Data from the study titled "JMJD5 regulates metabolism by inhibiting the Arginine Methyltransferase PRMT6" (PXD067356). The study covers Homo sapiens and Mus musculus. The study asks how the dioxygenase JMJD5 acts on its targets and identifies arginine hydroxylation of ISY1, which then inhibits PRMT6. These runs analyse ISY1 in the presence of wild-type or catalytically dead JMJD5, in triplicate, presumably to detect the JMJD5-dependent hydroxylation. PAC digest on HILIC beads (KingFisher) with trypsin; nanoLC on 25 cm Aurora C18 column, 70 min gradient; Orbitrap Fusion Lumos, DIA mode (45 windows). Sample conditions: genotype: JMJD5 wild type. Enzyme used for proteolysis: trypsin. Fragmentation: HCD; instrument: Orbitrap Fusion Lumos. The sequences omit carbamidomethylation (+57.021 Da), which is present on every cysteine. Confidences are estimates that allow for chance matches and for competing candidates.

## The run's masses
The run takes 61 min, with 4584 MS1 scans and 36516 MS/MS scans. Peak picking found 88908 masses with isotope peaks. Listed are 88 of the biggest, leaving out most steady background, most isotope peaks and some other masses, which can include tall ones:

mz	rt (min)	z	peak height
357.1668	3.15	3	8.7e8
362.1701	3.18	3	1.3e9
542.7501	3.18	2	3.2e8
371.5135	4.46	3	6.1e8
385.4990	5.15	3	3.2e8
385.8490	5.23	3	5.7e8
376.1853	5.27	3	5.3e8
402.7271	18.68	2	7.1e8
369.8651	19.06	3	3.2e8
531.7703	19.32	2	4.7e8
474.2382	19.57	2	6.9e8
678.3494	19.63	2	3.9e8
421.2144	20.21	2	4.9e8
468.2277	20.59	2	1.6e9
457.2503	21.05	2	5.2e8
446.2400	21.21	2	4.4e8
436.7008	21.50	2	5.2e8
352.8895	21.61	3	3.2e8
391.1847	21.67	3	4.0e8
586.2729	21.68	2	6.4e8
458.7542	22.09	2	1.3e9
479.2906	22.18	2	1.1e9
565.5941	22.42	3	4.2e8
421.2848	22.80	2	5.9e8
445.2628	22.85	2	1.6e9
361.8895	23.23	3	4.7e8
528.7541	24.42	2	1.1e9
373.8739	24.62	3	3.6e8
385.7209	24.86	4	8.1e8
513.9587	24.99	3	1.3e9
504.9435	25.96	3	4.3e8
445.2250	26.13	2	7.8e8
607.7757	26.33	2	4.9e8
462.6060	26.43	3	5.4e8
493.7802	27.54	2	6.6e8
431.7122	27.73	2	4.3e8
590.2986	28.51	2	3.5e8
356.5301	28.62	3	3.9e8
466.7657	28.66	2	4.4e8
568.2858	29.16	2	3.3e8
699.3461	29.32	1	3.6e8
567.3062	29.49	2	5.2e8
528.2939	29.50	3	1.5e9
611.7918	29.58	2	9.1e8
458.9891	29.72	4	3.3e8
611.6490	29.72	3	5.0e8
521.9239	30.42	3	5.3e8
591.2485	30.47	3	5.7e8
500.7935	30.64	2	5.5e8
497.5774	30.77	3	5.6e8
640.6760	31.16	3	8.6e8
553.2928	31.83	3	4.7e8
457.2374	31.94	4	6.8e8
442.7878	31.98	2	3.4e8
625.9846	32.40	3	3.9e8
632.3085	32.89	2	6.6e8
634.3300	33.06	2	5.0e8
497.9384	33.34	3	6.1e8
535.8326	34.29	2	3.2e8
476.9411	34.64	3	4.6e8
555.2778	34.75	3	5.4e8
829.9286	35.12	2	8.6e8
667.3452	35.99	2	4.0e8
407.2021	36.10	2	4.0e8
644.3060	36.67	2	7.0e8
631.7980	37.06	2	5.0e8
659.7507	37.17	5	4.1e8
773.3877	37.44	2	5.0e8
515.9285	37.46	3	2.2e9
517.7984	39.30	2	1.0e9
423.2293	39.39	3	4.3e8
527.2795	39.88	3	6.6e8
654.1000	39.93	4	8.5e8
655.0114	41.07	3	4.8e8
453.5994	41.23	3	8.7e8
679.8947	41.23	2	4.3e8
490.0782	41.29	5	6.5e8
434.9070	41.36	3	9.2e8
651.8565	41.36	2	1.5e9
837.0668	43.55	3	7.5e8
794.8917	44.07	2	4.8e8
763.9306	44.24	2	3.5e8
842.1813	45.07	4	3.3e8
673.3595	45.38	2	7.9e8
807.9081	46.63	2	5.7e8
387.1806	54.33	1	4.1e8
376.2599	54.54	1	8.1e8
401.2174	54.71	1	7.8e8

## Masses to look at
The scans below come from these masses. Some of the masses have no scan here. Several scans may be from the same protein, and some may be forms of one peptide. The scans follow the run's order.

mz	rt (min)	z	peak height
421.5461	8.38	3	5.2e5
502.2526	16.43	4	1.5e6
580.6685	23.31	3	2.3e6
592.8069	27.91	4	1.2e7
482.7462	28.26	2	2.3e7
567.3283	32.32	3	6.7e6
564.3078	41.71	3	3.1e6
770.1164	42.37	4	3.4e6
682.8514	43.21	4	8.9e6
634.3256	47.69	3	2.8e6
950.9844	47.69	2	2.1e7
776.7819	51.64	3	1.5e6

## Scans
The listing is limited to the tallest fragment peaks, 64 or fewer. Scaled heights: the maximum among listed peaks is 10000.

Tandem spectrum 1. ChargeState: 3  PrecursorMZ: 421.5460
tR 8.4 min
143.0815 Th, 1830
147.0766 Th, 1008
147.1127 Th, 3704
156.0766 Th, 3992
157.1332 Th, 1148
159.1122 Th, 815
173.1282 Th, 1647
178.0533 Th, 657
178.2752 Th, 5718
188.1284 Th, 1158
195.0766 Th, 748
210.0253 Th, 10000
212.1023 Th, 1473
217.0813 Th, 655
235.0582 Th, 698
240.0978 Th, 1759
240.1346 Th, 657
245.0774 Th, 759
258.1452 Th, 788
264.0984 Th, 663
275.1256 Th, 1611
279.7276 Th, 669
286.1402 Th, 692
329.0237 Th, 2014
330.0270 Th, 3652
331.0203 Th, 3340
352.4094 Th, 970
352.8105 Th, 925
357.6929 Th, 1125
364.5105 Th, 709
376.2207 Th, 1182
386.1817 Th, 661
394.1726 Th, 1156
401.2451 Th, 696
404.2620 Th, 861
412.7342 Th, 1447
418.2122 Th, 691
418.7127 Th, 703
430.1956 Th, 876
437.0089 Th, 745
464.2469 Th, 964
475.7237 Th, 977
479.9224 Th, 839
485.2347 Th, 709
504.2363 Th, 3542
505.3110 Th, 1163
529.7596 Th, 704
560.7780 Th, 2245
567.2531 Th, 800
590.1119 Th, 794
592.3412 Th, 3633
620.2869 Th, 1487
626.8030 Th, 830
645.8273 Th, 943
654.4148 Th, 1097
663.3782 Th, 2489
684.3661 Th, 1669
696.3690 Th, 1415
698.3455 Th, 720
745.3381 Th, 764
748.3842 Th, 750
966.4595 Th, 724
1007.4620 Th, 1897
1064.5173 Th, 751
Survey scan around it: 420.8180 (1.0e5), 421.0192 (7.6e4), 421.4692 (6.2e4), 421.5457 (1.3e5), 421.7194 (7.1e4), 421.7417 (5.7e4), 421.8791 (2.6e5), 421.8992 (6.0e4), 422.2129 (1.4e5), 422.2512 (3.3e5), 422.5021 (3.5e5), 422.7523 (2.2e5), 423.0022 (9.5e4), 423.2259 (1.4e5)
Top candidate: AALGDSKEDTQK
Posterior probability: 99%
Source protein: Eukaryotic translation initiation factor 4E transporter (EIF4ENIF1, Q9NRA8)
Labelled peaks: b2+ 143.0815; y1+ 147.1127; y2-NH3+ 258.1452; y3+ 376.2207; y7++ 418.2122; y7++ 13C 418.7127; y8++ 475.7237; y9++ 504.2363; y10++ 560.7780; y5+ 620.2869; y6+ 748.3842; y9+ 1007.4620
Probable co-eluting peptide: EQEDVASTTRK/3 at m/z 421.88, with y3+ 404.2620; y4+ 505.3110; y5+ 592.3412; y6+ 663.3782

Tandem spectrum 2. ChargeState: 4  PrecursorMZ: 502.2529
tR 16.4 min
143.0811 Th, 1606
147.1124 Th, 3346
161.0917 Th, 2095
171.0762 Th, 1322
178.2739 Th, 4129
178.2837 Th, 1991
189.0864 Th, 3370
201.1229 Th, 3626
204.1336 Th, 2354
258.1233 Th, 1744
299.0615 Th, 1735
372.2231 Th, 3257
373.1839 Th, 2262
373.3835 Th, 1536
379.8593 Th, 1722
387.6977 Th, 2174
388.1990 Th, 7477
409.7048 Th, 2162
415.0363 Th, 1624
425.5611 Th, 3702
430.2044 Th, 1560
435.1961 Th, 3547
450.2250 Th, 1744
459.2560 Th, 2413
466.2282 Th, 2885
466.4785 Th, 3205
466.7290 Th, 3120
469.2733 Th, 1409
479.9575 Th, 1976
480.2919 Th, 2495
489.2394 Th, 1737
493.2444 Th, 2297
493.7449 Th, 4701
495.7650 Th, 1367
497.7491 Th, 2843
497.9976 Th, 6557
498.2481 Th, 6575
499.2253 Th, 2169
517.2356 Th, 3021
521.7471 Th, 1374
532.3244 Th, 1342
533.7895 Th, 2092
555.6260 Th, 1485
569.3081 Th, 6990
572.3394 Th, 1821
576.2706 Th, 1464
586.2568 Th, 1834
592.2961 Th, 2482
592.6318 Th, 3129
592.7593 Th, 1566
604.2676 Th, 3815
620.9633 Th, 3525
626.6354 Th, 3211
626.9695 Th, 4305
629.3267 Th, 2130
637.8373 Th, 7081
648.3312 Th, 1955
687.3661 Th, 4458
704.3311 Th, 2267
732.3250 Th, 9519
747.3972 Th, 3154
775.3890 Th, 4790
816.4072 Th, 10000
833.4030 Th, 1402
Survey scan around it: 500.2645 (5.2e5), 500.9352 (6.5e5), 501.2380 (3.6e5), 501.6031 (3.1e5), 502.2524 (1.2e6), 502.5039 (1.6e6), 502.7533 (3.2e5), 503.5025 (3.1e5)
Top candidate: RDGTSSQHAENLVRNHGK
Posterior probability: 99%
Source protein: Cytoplasmic dynein 2 intermediate chain 1 (DYNC2I1, Q8WVS4)
Labelled peaks: y1+ 147.1124; y2+ 204.1336; y11+++ 425.5611; b4+ 430.2044; b8++ 435.1961; y8++ 469.2733; a5+ 489.2394; precursor-H2O++++ 497.7491; precursor-NH3++++ 497.9976; precursor-NH3++++ 13C 498.2481; b5-H2O+ 499.2253; b5+ 517.2356; y9++ 533.7895; y10++ 569.3081; a6+ 576.2706; b6-H2O+ 586.2568; b6+ 604.2676; y11-NH3++ 629.3267; y11++ 637.8373; a7+ 704.3311; b7+ 732.3250; b15++ 833.4030
Probable co-eluting peptide: STEDLSPQK/2 at m/z 502.75, with b2+ 189.0864; y3+ 372.2231; y4+ 459.2560; y5+ 572.3394; y6+ 687.3661; y7+ 816.4072

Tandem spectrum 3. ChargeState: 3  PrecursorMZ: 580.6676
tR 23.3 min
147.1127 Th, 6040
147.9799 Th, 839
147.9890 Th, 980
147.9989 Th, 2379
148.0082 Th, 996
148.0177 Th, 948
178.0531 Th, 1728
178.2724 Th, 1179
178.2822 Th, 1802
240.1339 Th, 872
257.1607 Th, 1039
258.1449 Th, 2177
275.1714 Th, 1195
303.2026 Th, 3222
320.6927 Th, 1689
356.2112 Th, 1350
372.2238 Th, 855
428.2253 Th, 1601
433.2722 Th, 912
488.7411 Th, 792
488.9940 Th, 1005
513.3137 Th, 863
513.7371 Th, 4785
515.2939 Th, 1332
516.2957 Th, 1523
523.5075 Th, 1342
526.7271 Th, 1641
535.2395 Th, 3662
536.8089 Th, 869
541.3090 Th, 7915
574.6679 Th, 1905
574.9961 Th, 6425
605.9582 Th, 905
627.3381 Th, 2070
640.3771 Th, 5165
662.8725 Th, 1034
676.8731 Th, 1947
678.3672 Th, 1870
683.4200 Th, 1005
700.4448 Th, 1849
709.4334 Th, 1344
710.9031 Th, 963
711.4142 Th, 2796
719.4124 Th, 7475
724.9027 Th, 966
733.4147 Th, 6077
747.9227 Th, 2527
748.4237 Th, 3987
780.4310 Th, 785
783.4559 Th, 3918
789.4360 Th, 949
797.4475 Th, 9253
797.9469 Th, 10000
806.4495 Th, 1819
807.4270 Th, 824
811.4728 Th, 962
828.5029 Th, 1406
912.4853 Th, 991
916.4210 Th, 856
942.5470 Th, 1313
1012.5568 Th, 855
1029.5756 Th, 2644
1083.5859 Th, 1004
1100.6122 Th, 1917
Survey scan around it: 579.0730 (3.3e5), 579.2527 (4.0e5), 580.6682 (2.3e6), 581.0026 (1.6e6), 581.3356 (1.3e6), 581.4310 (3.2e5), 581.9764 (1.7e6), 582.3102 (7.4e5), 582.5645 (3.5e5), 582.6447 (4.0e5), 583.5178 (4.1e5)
Top candidate: RSPSIVASNQGRVLQK
Posterior probability: 99%
Source protein: Actin filament-associated protein 1-like 1 (AFAP1L1, Q8TED9)
Labelled peaks: y1+ 147.1127; y2-H2O+ 257.1607; y2-NH3+ 258.1449; y2+ 275.1714; b6++ 320.6927; b7++ 356.2112; b4+ 428.2253; a5+ 513.3137; y9++ 515.2939; b5+ 541.3090; precursor-H2O+++ 574.6679; precursor-NH3+++ 574.9961; b12++ 627.3381; b6+ 640.3771; b13++ 676.8731; y6-NH3+ 683.4200; y6+ 700.4448; b7+ 711.4142; b14-NH3++ 724.9027; b14++ 733.4147; b8-H2O+ 780.4310; b15++ 797.4475; b15++ 13C 797.9469; y7-NH3+ 811.4728; y7+ 828.5029; b9+ 912.4853; y8+ 942.5470; y9-NH3+ 1012.5568; y9+ 1029.5756; y10-NH3+ 1083.5859; y10+ 1100.6122

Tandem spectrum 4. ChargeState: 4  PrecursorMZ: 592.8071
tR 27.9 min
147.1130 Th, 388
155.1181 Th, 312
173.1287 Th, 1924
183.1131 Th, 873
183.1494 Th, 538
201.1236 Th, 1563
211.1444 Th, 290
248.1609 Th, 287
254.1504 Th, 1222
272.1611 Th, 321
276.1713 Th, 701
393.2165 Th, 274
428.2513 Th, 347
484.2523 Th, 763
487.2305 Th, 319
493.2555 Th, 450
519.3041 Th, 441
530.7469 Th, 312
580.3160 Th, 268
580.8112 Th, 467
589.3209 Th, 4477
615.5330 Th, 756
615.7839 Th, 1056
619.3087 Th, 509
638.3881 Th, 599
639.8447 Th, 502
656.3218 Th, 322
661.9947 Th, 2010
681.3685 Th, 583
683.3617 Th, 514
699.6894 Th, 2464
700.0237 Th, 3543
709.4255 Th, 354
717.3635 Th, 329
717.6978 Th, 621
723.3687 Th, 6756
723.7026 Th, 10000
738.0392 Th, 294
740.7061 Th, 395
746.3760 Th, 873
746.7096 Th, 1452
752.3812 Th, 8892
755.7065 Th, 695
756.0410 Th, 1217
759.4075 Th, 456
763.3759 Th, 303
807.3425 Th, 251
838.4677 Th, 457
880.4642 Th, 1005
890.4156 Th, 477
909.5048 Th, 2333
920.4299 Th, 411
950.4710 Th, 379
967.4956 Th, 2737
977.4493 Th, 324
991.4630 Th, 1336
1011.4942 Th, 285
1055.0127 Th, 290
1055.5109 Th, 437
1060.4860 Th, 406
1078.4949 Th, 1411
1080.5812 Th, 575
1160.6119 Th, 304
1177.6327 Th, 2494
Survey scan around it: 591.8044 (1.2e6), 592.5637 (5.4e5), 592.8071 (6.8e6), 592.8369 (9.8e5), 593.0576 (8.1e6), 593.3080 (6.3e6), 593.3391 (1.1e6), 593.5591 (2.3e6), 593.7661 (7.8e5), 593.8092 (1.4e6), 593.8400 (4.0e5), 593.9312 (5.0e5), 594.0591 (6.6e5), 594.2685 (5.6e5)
Top candidate: LSALQRSSCSTPLSQANRYTK
Posterior probability: 99%
Source protein: Eukaryotic translation initiation factor 4E transporter (EIF4ENIF1, Q9NRA8)
Labelled peaks: y1+ 147.1130; a2+ 173.1287; b2-H2O+ 183.1131; int PL-CO 183.1494; b2+ 201.1236; int PL 211.1444; y2+ 248.1609; b3-H2O+ 254.1504; b3+ 272.1611; y10+++ 393.2165; y8++ 484.2523; y10-H2O++ 580.3160; y10-NH3++ 580.8112; y10++ 589.3209; y16+++ 619.3087; y11++ 639.8447; y17+++ 661.9947; y5+ 681.3685; y12++ 683.3617; y18+++ 699.6894; y18+++ 13C 700.0237; y19+++ 723.3687; y19+++ 13C 723.7026; y20+++ 752.3812; y13++ 763.3759; y7+ 880.4642; y8-NH3+ 950.4710; y8+ 967.4956; y9+ 1080.5812; y10-NH3+ 1160.6119; y10+ 1177.6327

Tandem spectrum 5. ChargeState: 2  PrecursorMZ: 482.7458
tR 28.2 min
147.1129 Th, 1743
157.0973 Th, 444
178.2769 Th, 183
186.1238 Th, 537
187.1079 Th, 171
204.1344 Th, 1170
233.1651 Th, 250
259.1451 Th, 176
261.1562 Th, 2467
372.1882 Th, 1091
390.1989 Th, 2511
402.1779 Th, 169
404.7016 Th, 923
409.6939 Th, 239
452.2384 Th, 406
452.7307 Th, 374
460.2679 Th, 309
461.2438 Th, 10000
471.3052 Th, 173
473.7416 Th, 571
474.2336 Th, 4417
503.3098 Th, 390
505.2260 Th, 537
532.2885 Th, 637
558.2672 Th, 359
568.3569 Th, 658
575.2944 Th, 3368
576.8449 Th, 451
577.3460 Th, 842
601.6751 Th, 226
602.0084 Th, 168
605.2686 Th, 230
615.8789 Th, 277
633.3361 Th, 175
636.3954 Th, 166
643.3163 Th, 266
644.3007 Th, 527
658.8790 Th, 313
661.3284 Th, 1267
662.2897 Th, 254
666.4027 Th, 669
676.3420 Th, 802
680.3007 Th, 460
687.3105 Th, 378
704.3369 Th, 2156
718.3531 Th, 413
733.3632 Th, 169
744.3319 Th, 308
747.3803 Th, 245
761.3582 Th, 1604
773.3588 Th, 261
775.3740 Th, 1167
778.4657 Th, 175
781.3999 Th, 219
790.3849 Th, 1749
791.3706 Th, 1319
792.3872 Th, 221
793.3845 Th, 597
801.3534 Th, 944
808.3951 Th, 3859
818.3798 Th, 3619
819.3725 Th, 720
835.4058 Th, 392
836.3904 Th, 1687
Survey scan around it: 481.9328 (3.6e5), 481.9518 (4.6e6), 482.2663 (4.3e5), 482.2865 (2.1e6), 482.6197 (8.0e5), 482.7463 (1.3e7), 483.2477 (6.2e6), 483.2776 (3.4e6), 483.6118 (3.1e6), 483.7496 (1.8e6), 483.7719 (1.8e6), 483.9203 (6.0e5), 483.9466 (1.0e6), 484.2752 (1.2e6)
Top candidate: [Carbamyl]-IFRDEGGK
Posterior probability: 90%
Source protein: ADP/ATP translocase 3 (SLC25A6, P12236)
Labelled peaks: y1+ 147.1129; b1+ 157.0973; y2-H2O+ 186.1238; y2-NH3+ 187.1079; y2+ 204.1344; y3+ 261.1562; y4-H2O+ 372.1882; y4+ 390.1989; y7++ 404.7016; b7++ 409.6939; b3+ 460.2679; precursor-H2O++ 473.7416; precursor-NH3++ 474.2336; y5+ 505.2260; b4-NH3+ 558.2672; b4+ 575.2944; y6-H2O+ 643.3163; y6-NH3+ 644.3007; y6+ 661.3284; a5+ 676.3420; b5-NH3+ 687.3105; b5+ 704.3369; a6+ 733.3632; b6-NH3+ 744.3319; b6+ 761.3582; y7-H2O+ 790.3849; y7-NH3+ 791.3706; b7-NH3+ 801.3534; y7+ 808.3951; b7+ 818.3798

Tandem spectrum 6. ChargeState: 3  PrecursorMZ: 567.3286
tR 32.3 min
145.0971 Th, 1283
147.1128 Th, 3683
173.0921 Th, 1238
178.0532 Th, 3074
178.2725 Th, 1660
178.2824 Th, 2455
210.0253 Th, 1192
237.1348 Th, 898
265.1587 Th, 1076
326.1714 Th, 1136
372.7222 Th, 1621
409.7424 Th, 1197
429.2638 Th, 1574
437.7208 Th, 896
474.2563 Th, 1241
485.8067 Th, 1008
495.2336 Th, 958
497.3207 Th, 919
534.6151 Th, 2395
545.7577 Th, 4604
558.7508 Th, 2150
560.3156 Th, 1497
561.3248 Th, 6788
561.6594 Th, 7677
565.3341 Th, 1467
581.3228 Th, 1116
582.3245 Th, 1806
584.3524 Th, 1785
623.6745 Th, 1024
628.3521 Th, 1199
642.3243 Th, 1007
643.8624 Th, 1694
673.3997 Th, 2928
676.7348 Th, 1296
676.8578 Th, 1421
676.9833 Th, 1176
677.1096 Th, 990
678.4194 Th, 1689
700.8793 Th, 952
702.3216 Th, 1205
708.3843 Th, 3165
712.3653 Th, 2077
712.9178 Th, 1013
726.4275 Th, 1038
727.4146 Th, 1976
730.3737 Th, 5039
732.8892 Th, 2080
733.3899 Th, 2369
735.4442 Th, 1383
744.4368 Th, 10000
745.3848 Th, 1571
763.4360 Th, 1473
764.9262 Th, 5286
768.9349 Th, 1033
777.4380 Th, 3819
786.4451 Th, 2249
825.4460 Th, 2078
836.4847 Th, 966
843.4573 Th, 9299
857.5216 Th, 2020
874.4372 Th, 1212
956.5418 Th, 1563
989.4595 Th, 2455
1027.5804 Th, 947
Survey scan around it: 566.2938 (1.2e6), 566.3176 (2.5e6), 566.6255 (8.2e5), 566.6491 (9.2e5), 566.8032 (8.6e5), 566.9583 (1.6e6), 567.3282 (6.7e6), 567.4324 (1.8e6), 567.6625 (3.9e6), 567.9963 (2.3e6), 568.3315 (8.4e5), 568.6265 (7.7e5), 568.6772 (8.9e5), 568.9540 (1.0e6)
Top candidate: ETIRTELIALRQEK
Posterior probability: 99%
Source protein: Actin filament-associated protein 1-like 1 (AFAP1L1, Q8TED9)
Labelled peaks: y1+ 147.1128; b3-H2O+ 326.1714; y6++ 372.7222; y7++ 429.2638; y8++ 485.8067; y4+ 560.3156; precursor-H2O+++ 561.3248; precursor-H2O+++ 13C 561.6594; y5+ 673.3997; b6-H2O+ 712.3653; b12++ 712.9178; y6-H2O+ 726.4275; y6-NH3+ 727.4146; b6+ 730.3737; y12++ 735.4442; y6+ 744.4368; b13++ 777.4380; b7-H2O+ 825.4460; b7+ 843.4573; y7+ 857.5216; b8+ 956.5418; b9+ 1027.5804

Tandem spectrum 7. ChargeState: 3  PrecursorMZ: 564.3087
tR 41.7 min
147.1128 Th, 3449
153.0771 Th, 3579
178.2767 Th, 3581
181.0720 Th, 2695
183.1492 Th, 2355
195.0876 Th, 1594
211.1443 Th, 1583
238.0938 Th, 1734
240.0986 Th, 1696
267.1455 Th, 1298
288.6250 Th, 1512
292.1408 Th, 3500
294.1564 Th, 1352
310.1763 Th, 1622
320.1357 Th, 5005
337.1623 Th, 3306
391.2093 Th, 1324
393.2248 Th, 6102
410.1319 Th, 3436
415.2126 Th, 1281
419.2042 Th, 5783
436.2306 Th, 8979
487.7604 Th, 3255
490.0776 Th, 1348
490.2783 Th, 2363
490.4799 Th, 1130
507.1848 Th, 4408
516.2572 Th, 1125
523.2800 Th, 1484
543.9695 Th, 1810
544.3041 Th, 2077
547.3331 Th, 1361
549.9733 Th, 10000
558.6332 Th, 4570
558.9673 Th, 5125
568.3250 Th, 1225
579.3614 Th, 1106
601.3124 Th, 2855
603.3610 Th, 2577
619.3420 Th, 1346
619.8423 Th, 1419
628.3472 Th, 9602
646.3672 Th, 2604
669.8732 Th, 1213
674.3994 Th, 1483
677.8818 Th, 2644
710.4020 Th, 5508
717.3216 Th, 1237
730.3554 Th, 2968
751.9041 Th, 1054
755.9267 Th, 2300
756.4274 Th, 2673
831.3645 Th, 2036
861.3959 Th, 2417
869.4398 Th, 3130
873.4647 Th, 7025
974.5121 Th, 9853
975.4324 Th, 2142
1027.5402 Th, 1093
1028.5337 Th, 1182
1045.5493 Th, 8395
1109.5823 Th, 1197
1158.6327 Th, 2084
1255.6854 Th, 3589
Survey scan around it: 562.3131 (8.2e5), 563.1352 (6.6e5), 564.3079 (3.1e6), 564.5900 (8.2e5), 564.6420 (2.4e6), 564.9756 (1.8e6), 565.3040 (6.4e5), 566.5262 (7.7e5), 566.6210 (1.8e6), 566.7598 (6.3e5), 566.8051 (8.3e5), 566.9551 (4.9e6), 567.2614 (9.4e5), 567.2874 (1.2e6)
Top candidate: [Carbamyl]-HGVVPLATYMRIYK
Posterior probability: 90%
Source protein: Large ribosomal subunit protein eL21 (RPL21, P46778)
Labelled peaks: y1+ 147.1128; a1+ 153.0771; b1+ 181.0720; int PL-CO 183.1492; int PL 211.1443; b2+ 238.0938; b5++ 267.1455; y2+ 310.1763; b3+ 337.1623; b4+ 436.2306; y7++ 487.7604; y8++ 523.2800; precursor-NH3+++ 558.6332; precursor-NH3+++ 13C 558.9673; y4+ 579.3614; y10-H2O++ 619.3420; y10-H2O++ 13C 619.8423; y10++ 628.3472; b6+ 646.3672; y11++ 677.8818; y5+ 710.4020; y13++ 755.9267; y13++ 13C 756.4274; y6+ 873.4647; y7+ 974.5121; y8-H2O+ 1027.5402; y8+ 1045.5493; y9+ 1158.6327; y10+ 1255.6854

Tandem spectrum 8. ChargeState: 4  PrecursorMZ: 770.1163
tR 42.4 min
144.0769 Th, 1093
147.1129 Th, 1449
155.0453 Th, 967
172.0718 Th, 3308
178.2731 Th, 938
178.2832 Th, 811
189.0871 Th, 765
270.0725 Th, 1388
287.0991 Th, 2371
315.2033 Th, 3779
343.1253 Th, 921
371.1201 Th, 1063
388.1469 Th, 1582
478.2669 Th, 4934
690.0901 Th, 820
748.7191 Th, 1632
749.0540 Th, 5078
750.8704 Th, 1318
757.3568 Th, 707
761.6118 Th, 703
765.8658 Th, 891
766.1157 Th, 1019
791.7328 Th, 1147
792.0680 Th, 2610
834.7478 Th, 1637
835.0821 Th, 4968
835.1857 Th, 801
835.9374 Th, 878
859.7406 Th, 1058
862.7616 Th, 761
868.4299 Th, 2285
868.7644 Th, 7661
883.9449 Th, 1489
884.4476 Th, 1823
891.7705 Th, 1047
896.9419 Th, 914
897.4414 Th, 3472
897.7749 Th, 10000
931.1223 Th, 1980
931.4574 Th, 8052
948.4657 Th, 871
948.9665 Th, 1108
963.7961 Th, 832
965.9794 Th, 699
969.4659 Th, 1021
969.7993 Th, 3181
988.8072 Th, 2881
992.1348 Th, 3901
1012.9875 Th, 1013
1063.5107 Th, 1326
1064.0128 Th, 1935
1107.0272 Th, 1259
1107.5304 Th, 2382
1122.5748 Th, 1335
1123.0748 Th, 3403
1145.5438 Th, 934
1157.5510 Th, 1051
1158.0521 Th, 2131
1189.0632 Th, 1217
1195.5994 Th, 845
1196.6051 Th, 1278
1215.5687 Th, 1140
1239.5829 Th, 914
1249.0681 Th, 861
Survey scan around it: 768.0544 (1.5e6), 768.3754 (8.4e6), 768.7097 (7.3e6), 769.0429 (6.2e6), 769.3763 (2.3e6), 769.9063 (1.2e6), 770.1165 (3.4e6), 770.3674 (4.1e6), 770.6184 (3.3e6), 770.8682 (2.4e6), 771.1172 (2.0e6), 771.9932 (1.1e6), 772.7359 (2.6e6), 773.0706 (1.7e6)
Top candidate: NGDTSTEEPMLNVQRIRMEPWDYPAK
Posterior probability: 90%
Source protein: Small ribosomal subunit protein mS34 (MRPS34, P82930)
Labelled peaks: a2+ 144.0769; y1+ 147.1129; b2-NH3+ 155.0453; b2+ 172.0718; b3-NH3+ 270.0725; b3+ 287.0991; y3+ 315.2033; b4-NH3+ 371.1201; b4+ 388.1469; y4+ 478.2669; y18+++ 748.7191; precursor-NH3++++ 765.8658; precursor-NH3++++ 13C 766.1157; y19+++ 791.7328; y19+++ 13C 792.0680; y20+++ 834.7478; y21+++ 868.4299; y22+++ 897.4414; y22+++ 13C 897.7749; y23+++ 931.1223; y24+++ 969.4659; y24+++ 13C 969.7993; y18++ 1122.5748; y18++ 13C 1123.0748

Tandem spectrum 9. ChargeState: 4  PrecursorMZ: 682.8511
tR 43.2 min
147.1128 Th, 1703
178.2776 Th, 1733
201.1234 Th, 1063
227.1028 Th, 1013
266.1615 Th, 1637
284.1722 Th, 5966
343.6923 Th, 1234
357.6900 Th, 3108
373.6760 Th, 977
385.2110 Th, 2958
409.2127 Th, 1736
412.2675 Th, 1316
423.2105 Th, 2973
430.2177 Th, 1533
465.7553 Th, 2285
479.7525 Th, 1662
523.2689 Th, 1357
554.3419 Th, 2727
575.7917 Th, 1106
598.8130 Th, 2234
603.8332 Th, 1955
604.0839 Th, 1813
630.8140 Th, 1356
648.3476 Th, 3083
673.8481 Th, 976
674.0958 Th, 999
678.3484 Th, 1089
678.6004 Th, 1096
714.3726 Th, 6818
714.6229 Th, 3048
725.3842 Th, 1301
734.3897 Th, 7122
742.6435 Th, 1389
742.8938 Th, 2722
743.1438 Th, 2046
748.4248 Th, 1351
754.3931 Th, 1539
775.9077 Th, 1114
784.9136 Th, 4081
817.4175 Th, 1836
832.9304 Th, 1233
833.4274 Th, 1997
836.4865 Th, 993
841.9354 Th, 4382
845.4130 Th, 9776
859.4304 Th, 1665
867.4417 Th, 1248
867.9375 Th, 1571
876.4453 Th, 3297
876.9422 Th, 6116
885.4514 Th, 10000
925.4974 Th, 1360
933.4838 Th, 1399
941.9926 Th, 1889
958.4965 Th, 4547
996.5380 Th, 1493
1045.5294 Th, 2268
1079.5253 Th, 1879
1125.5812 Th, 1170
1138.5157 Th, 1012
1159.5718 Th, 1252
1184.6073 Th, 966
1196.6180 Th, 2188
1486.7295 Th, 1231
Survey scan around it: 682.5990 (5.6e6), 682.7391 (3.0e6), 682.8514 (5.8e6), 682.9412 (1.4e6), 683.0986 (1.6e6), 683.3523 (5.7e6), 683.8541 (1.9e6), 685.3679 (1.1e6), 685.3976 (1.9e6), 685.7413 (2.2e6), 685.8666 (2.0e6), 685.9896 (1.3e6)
Top candidate: none found
Some peaks fit a peptide that may have been co-isolated: VQRAVCMLSNTTAVAEAWARLDHK/4 at m/z 682.60, with y1+ 147.1128; y2+ 284.1722; b5+ 554.3419; b6+ 714.3726; b7+ 845.4130; y7+ 925.4974; b8+ 958.4965; y8+ 996.5380; b9+ 1045.5294; y9+ 1125.5812; b10+ 1159.5718; y10+ 1196.6180

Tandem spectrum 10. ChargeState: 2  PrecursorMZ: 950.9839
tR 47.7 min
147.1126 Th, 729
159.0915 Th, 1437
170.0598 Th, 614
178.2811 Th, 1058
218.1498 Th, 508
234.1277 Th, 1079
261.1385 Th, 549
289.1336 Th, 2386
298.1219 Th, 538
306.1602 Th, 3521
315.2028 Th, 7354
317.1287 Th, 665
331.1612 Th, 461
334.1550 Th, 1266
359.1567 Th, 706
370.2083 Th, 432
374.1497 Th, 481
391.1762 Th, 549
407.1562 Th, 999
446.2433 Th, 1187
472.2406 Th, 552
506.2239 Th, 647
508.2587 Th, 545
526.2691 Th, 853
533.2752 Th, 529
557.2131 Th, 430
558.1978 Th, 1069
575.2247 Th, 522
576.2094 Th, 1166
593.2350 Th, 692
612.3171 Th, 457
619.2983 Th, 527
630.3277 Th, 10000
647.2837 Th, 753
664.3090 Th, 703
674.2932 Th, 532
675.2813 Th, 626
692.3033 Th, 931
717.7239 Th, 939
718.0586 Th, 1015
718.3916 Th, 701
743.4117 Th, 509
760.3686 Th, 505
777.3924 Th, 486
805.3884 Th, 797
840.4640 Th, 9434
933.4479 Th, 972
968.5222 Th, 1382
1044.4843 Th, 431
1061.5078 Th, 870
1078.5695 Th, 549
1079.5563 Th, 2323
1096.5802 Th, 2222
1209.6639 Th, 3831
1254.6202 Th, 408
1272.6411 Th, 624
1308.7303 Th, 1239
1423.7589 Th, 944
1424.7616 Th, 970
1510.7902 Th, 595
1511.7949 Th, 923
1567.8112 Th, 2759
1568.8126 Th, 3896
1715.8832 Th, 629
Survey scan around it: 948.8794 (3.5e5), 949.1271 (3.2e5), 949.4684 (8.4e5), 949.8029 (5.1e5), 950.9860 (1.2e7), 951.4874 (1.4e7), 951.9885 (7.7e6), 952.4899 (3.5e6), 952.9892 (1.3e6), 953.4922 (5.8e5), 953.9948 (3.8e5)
Top candidate: WFGSDVLQQPLPSMPAK
Posterior probability: 99%
Source protein: Eukaryotic translation initiation factor 4E transporter (EIF4ENIF1, Q9NRA8)
Labelled peaks: y1+ 147.1126; Imm-W 159.0915; y2+ 218.1498; a2+ 306.1602; y3+ 315.2028; b2+ 334.1550; int GSDV 359.1567; int LQQ 370.2083; b3+ 391.1762; int FGSD 407.1562; y4+ 446.2433; int PLPSM 526.2691; y5+ 533.2752; b5-H2O+ 575.2247; b5+ 593.2350; y6-H2O+ 612.3171; y6+ 630.3277; a6+ 664.3090; b6-H2O+ 674.2932; b6+ 692.3033; y7+ 743.4117; a7+ 777.3924; b7+ 805.3884; y8+ 840.4640; b8+ 933.4479; y9+ 968.5222; b9-NH3+ 1044.4843; b9+ 1061.5078; y10-H2O+ 1078.5695; y10-NH3+ 1079.5563; y10+ 1096.5802; y11+ 1209.6639; b11-NH3+ 1254.6202; y12+ 1308.7303; y13+ 1423.7589; y13+ 13C 1424.7616; y14+ 1510.7902; y14+ 13C 1511.7949; y15+ 1567.8112; y15+ 13C 1568.8126

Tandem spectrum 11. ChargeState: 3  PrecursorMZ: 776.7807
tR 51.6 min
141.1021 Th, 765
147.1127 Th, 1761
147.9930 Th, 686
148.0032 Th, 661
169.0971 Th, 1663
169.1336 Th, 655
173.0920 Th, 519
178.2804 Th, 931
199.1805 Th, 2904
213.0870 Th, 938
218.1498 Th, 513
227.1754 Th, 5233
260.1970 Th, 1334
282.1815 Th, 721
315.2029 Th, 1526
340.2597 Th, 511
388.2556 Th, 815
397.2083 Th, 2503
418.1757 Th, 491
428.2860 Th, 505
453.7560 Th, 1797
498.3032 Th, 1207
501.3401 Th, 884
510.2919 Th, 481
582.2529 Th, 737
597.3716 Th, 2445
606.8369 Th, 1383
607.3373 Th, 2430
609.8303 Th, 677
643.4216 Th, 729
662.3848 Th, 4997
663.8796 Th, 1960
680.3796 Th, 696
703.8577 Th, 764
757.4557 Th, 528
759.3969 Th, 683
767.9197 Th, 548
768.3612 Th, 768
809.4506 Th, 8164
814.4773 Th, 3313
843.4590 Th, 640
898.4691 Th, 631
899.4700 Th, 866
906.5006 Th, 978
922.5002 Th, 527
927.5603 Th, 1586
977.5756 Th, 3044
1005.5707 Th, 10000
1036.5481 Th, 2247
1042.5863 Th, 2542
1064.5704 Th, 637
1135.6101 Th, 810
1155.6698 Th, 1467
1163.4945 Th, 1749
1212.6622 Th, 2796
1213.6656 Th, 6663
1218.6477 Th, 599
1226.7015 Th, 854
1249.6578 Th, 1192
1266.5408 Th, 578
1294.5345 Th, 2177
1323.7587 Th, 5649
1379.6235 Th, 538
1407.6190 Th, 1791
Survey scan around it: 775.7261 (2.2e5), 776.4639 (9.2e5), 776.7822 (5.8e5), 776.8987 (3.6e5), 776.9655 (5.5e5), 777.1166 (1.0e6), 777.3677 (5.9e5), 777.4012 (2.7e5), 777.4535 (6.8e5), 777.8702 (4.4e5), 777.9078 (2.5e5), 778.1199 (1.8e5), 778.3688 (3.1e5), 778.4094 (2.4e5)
Top candidate: RLIDVPDPVPALDLGQQLQLK
Posterior probability: 99%
Source protein: Homeobox protein cut-like 1 (CUX1, P39880)
Labelled peaks: int PA-CO 141.1021; y1+ 147.1127; int PA 169.0971; int LI-CO 199.1805; int PD 213.0870; int LI 227.1754; y2+ 260.1970; int PAL 282.1815; y5++ 315.2029; y3+ 388.2556; int PALD 397.2083; b8++ 453.7560; b4+ 498.3032; y4+ 501.3401; int PALDL 510.2919; b5+ 597.3716; y12++ 662.3848; y6+ 757.4557; b7+ 809.4506; y7+ 814.4773; b8+ 906.5006; y8+ 927.5603; a9+ 977.5756; b9+ 1005.5707; y9+ 1042.5863; y10+ 1155.6698; y11+ 1226.7015; y12+ 1323.7587

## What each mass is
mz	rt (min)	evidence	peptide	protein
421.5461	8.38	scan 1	AALGDSKEDTQK	EIF4ENIF1
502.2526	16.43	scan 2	RDGTSSQHAENLVRNHGK	DYNC2I1
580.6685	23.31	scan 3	RSPSIVASNQGRVLQK	AFAP1L1
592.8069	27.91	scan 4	LSALQRSSCSTPLSQANRYTK	EIF4ENIF1
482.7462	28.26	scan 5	[Carbamyl]-IFRDEGGK	SLC25A6
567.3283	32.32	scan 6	ETIRTELIALRQEK	AFAP1L1
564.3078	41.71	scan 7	[Carbamyl]-HGVVPLATYMRIYK	RPL21
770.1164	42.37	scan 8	NGDTSTEEPMLNVQRIRMEPWDYPAK	MRPS34
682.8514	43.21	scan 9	unknown	-
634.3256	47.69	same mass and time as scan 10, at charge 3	WFGSDVLQQPLPSMPAK	EIF4ENIF1
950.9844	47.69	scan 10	WFGSDVLQQPLPSMPAK	EIF4ENIF1
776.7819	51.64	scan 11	RLIDVPDPVPALDLGQQLQLK	CUX1

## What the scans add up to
- Scans 1, 4 and 10: 3 peptides of Eukaryotic translation initiation factor 4E transporter (EIF4ENIF1, Q9NRA8). These scans cover residues 721-732, 759-779 and 958-974 of its 985 residues.
- Scans 3 and 6: 2 peptides of Actin filament-associated protein 1-like 1 (AFAP1L1, Q8TED9). These scans cover residues 634-647 and 744-759 of its 768 residues.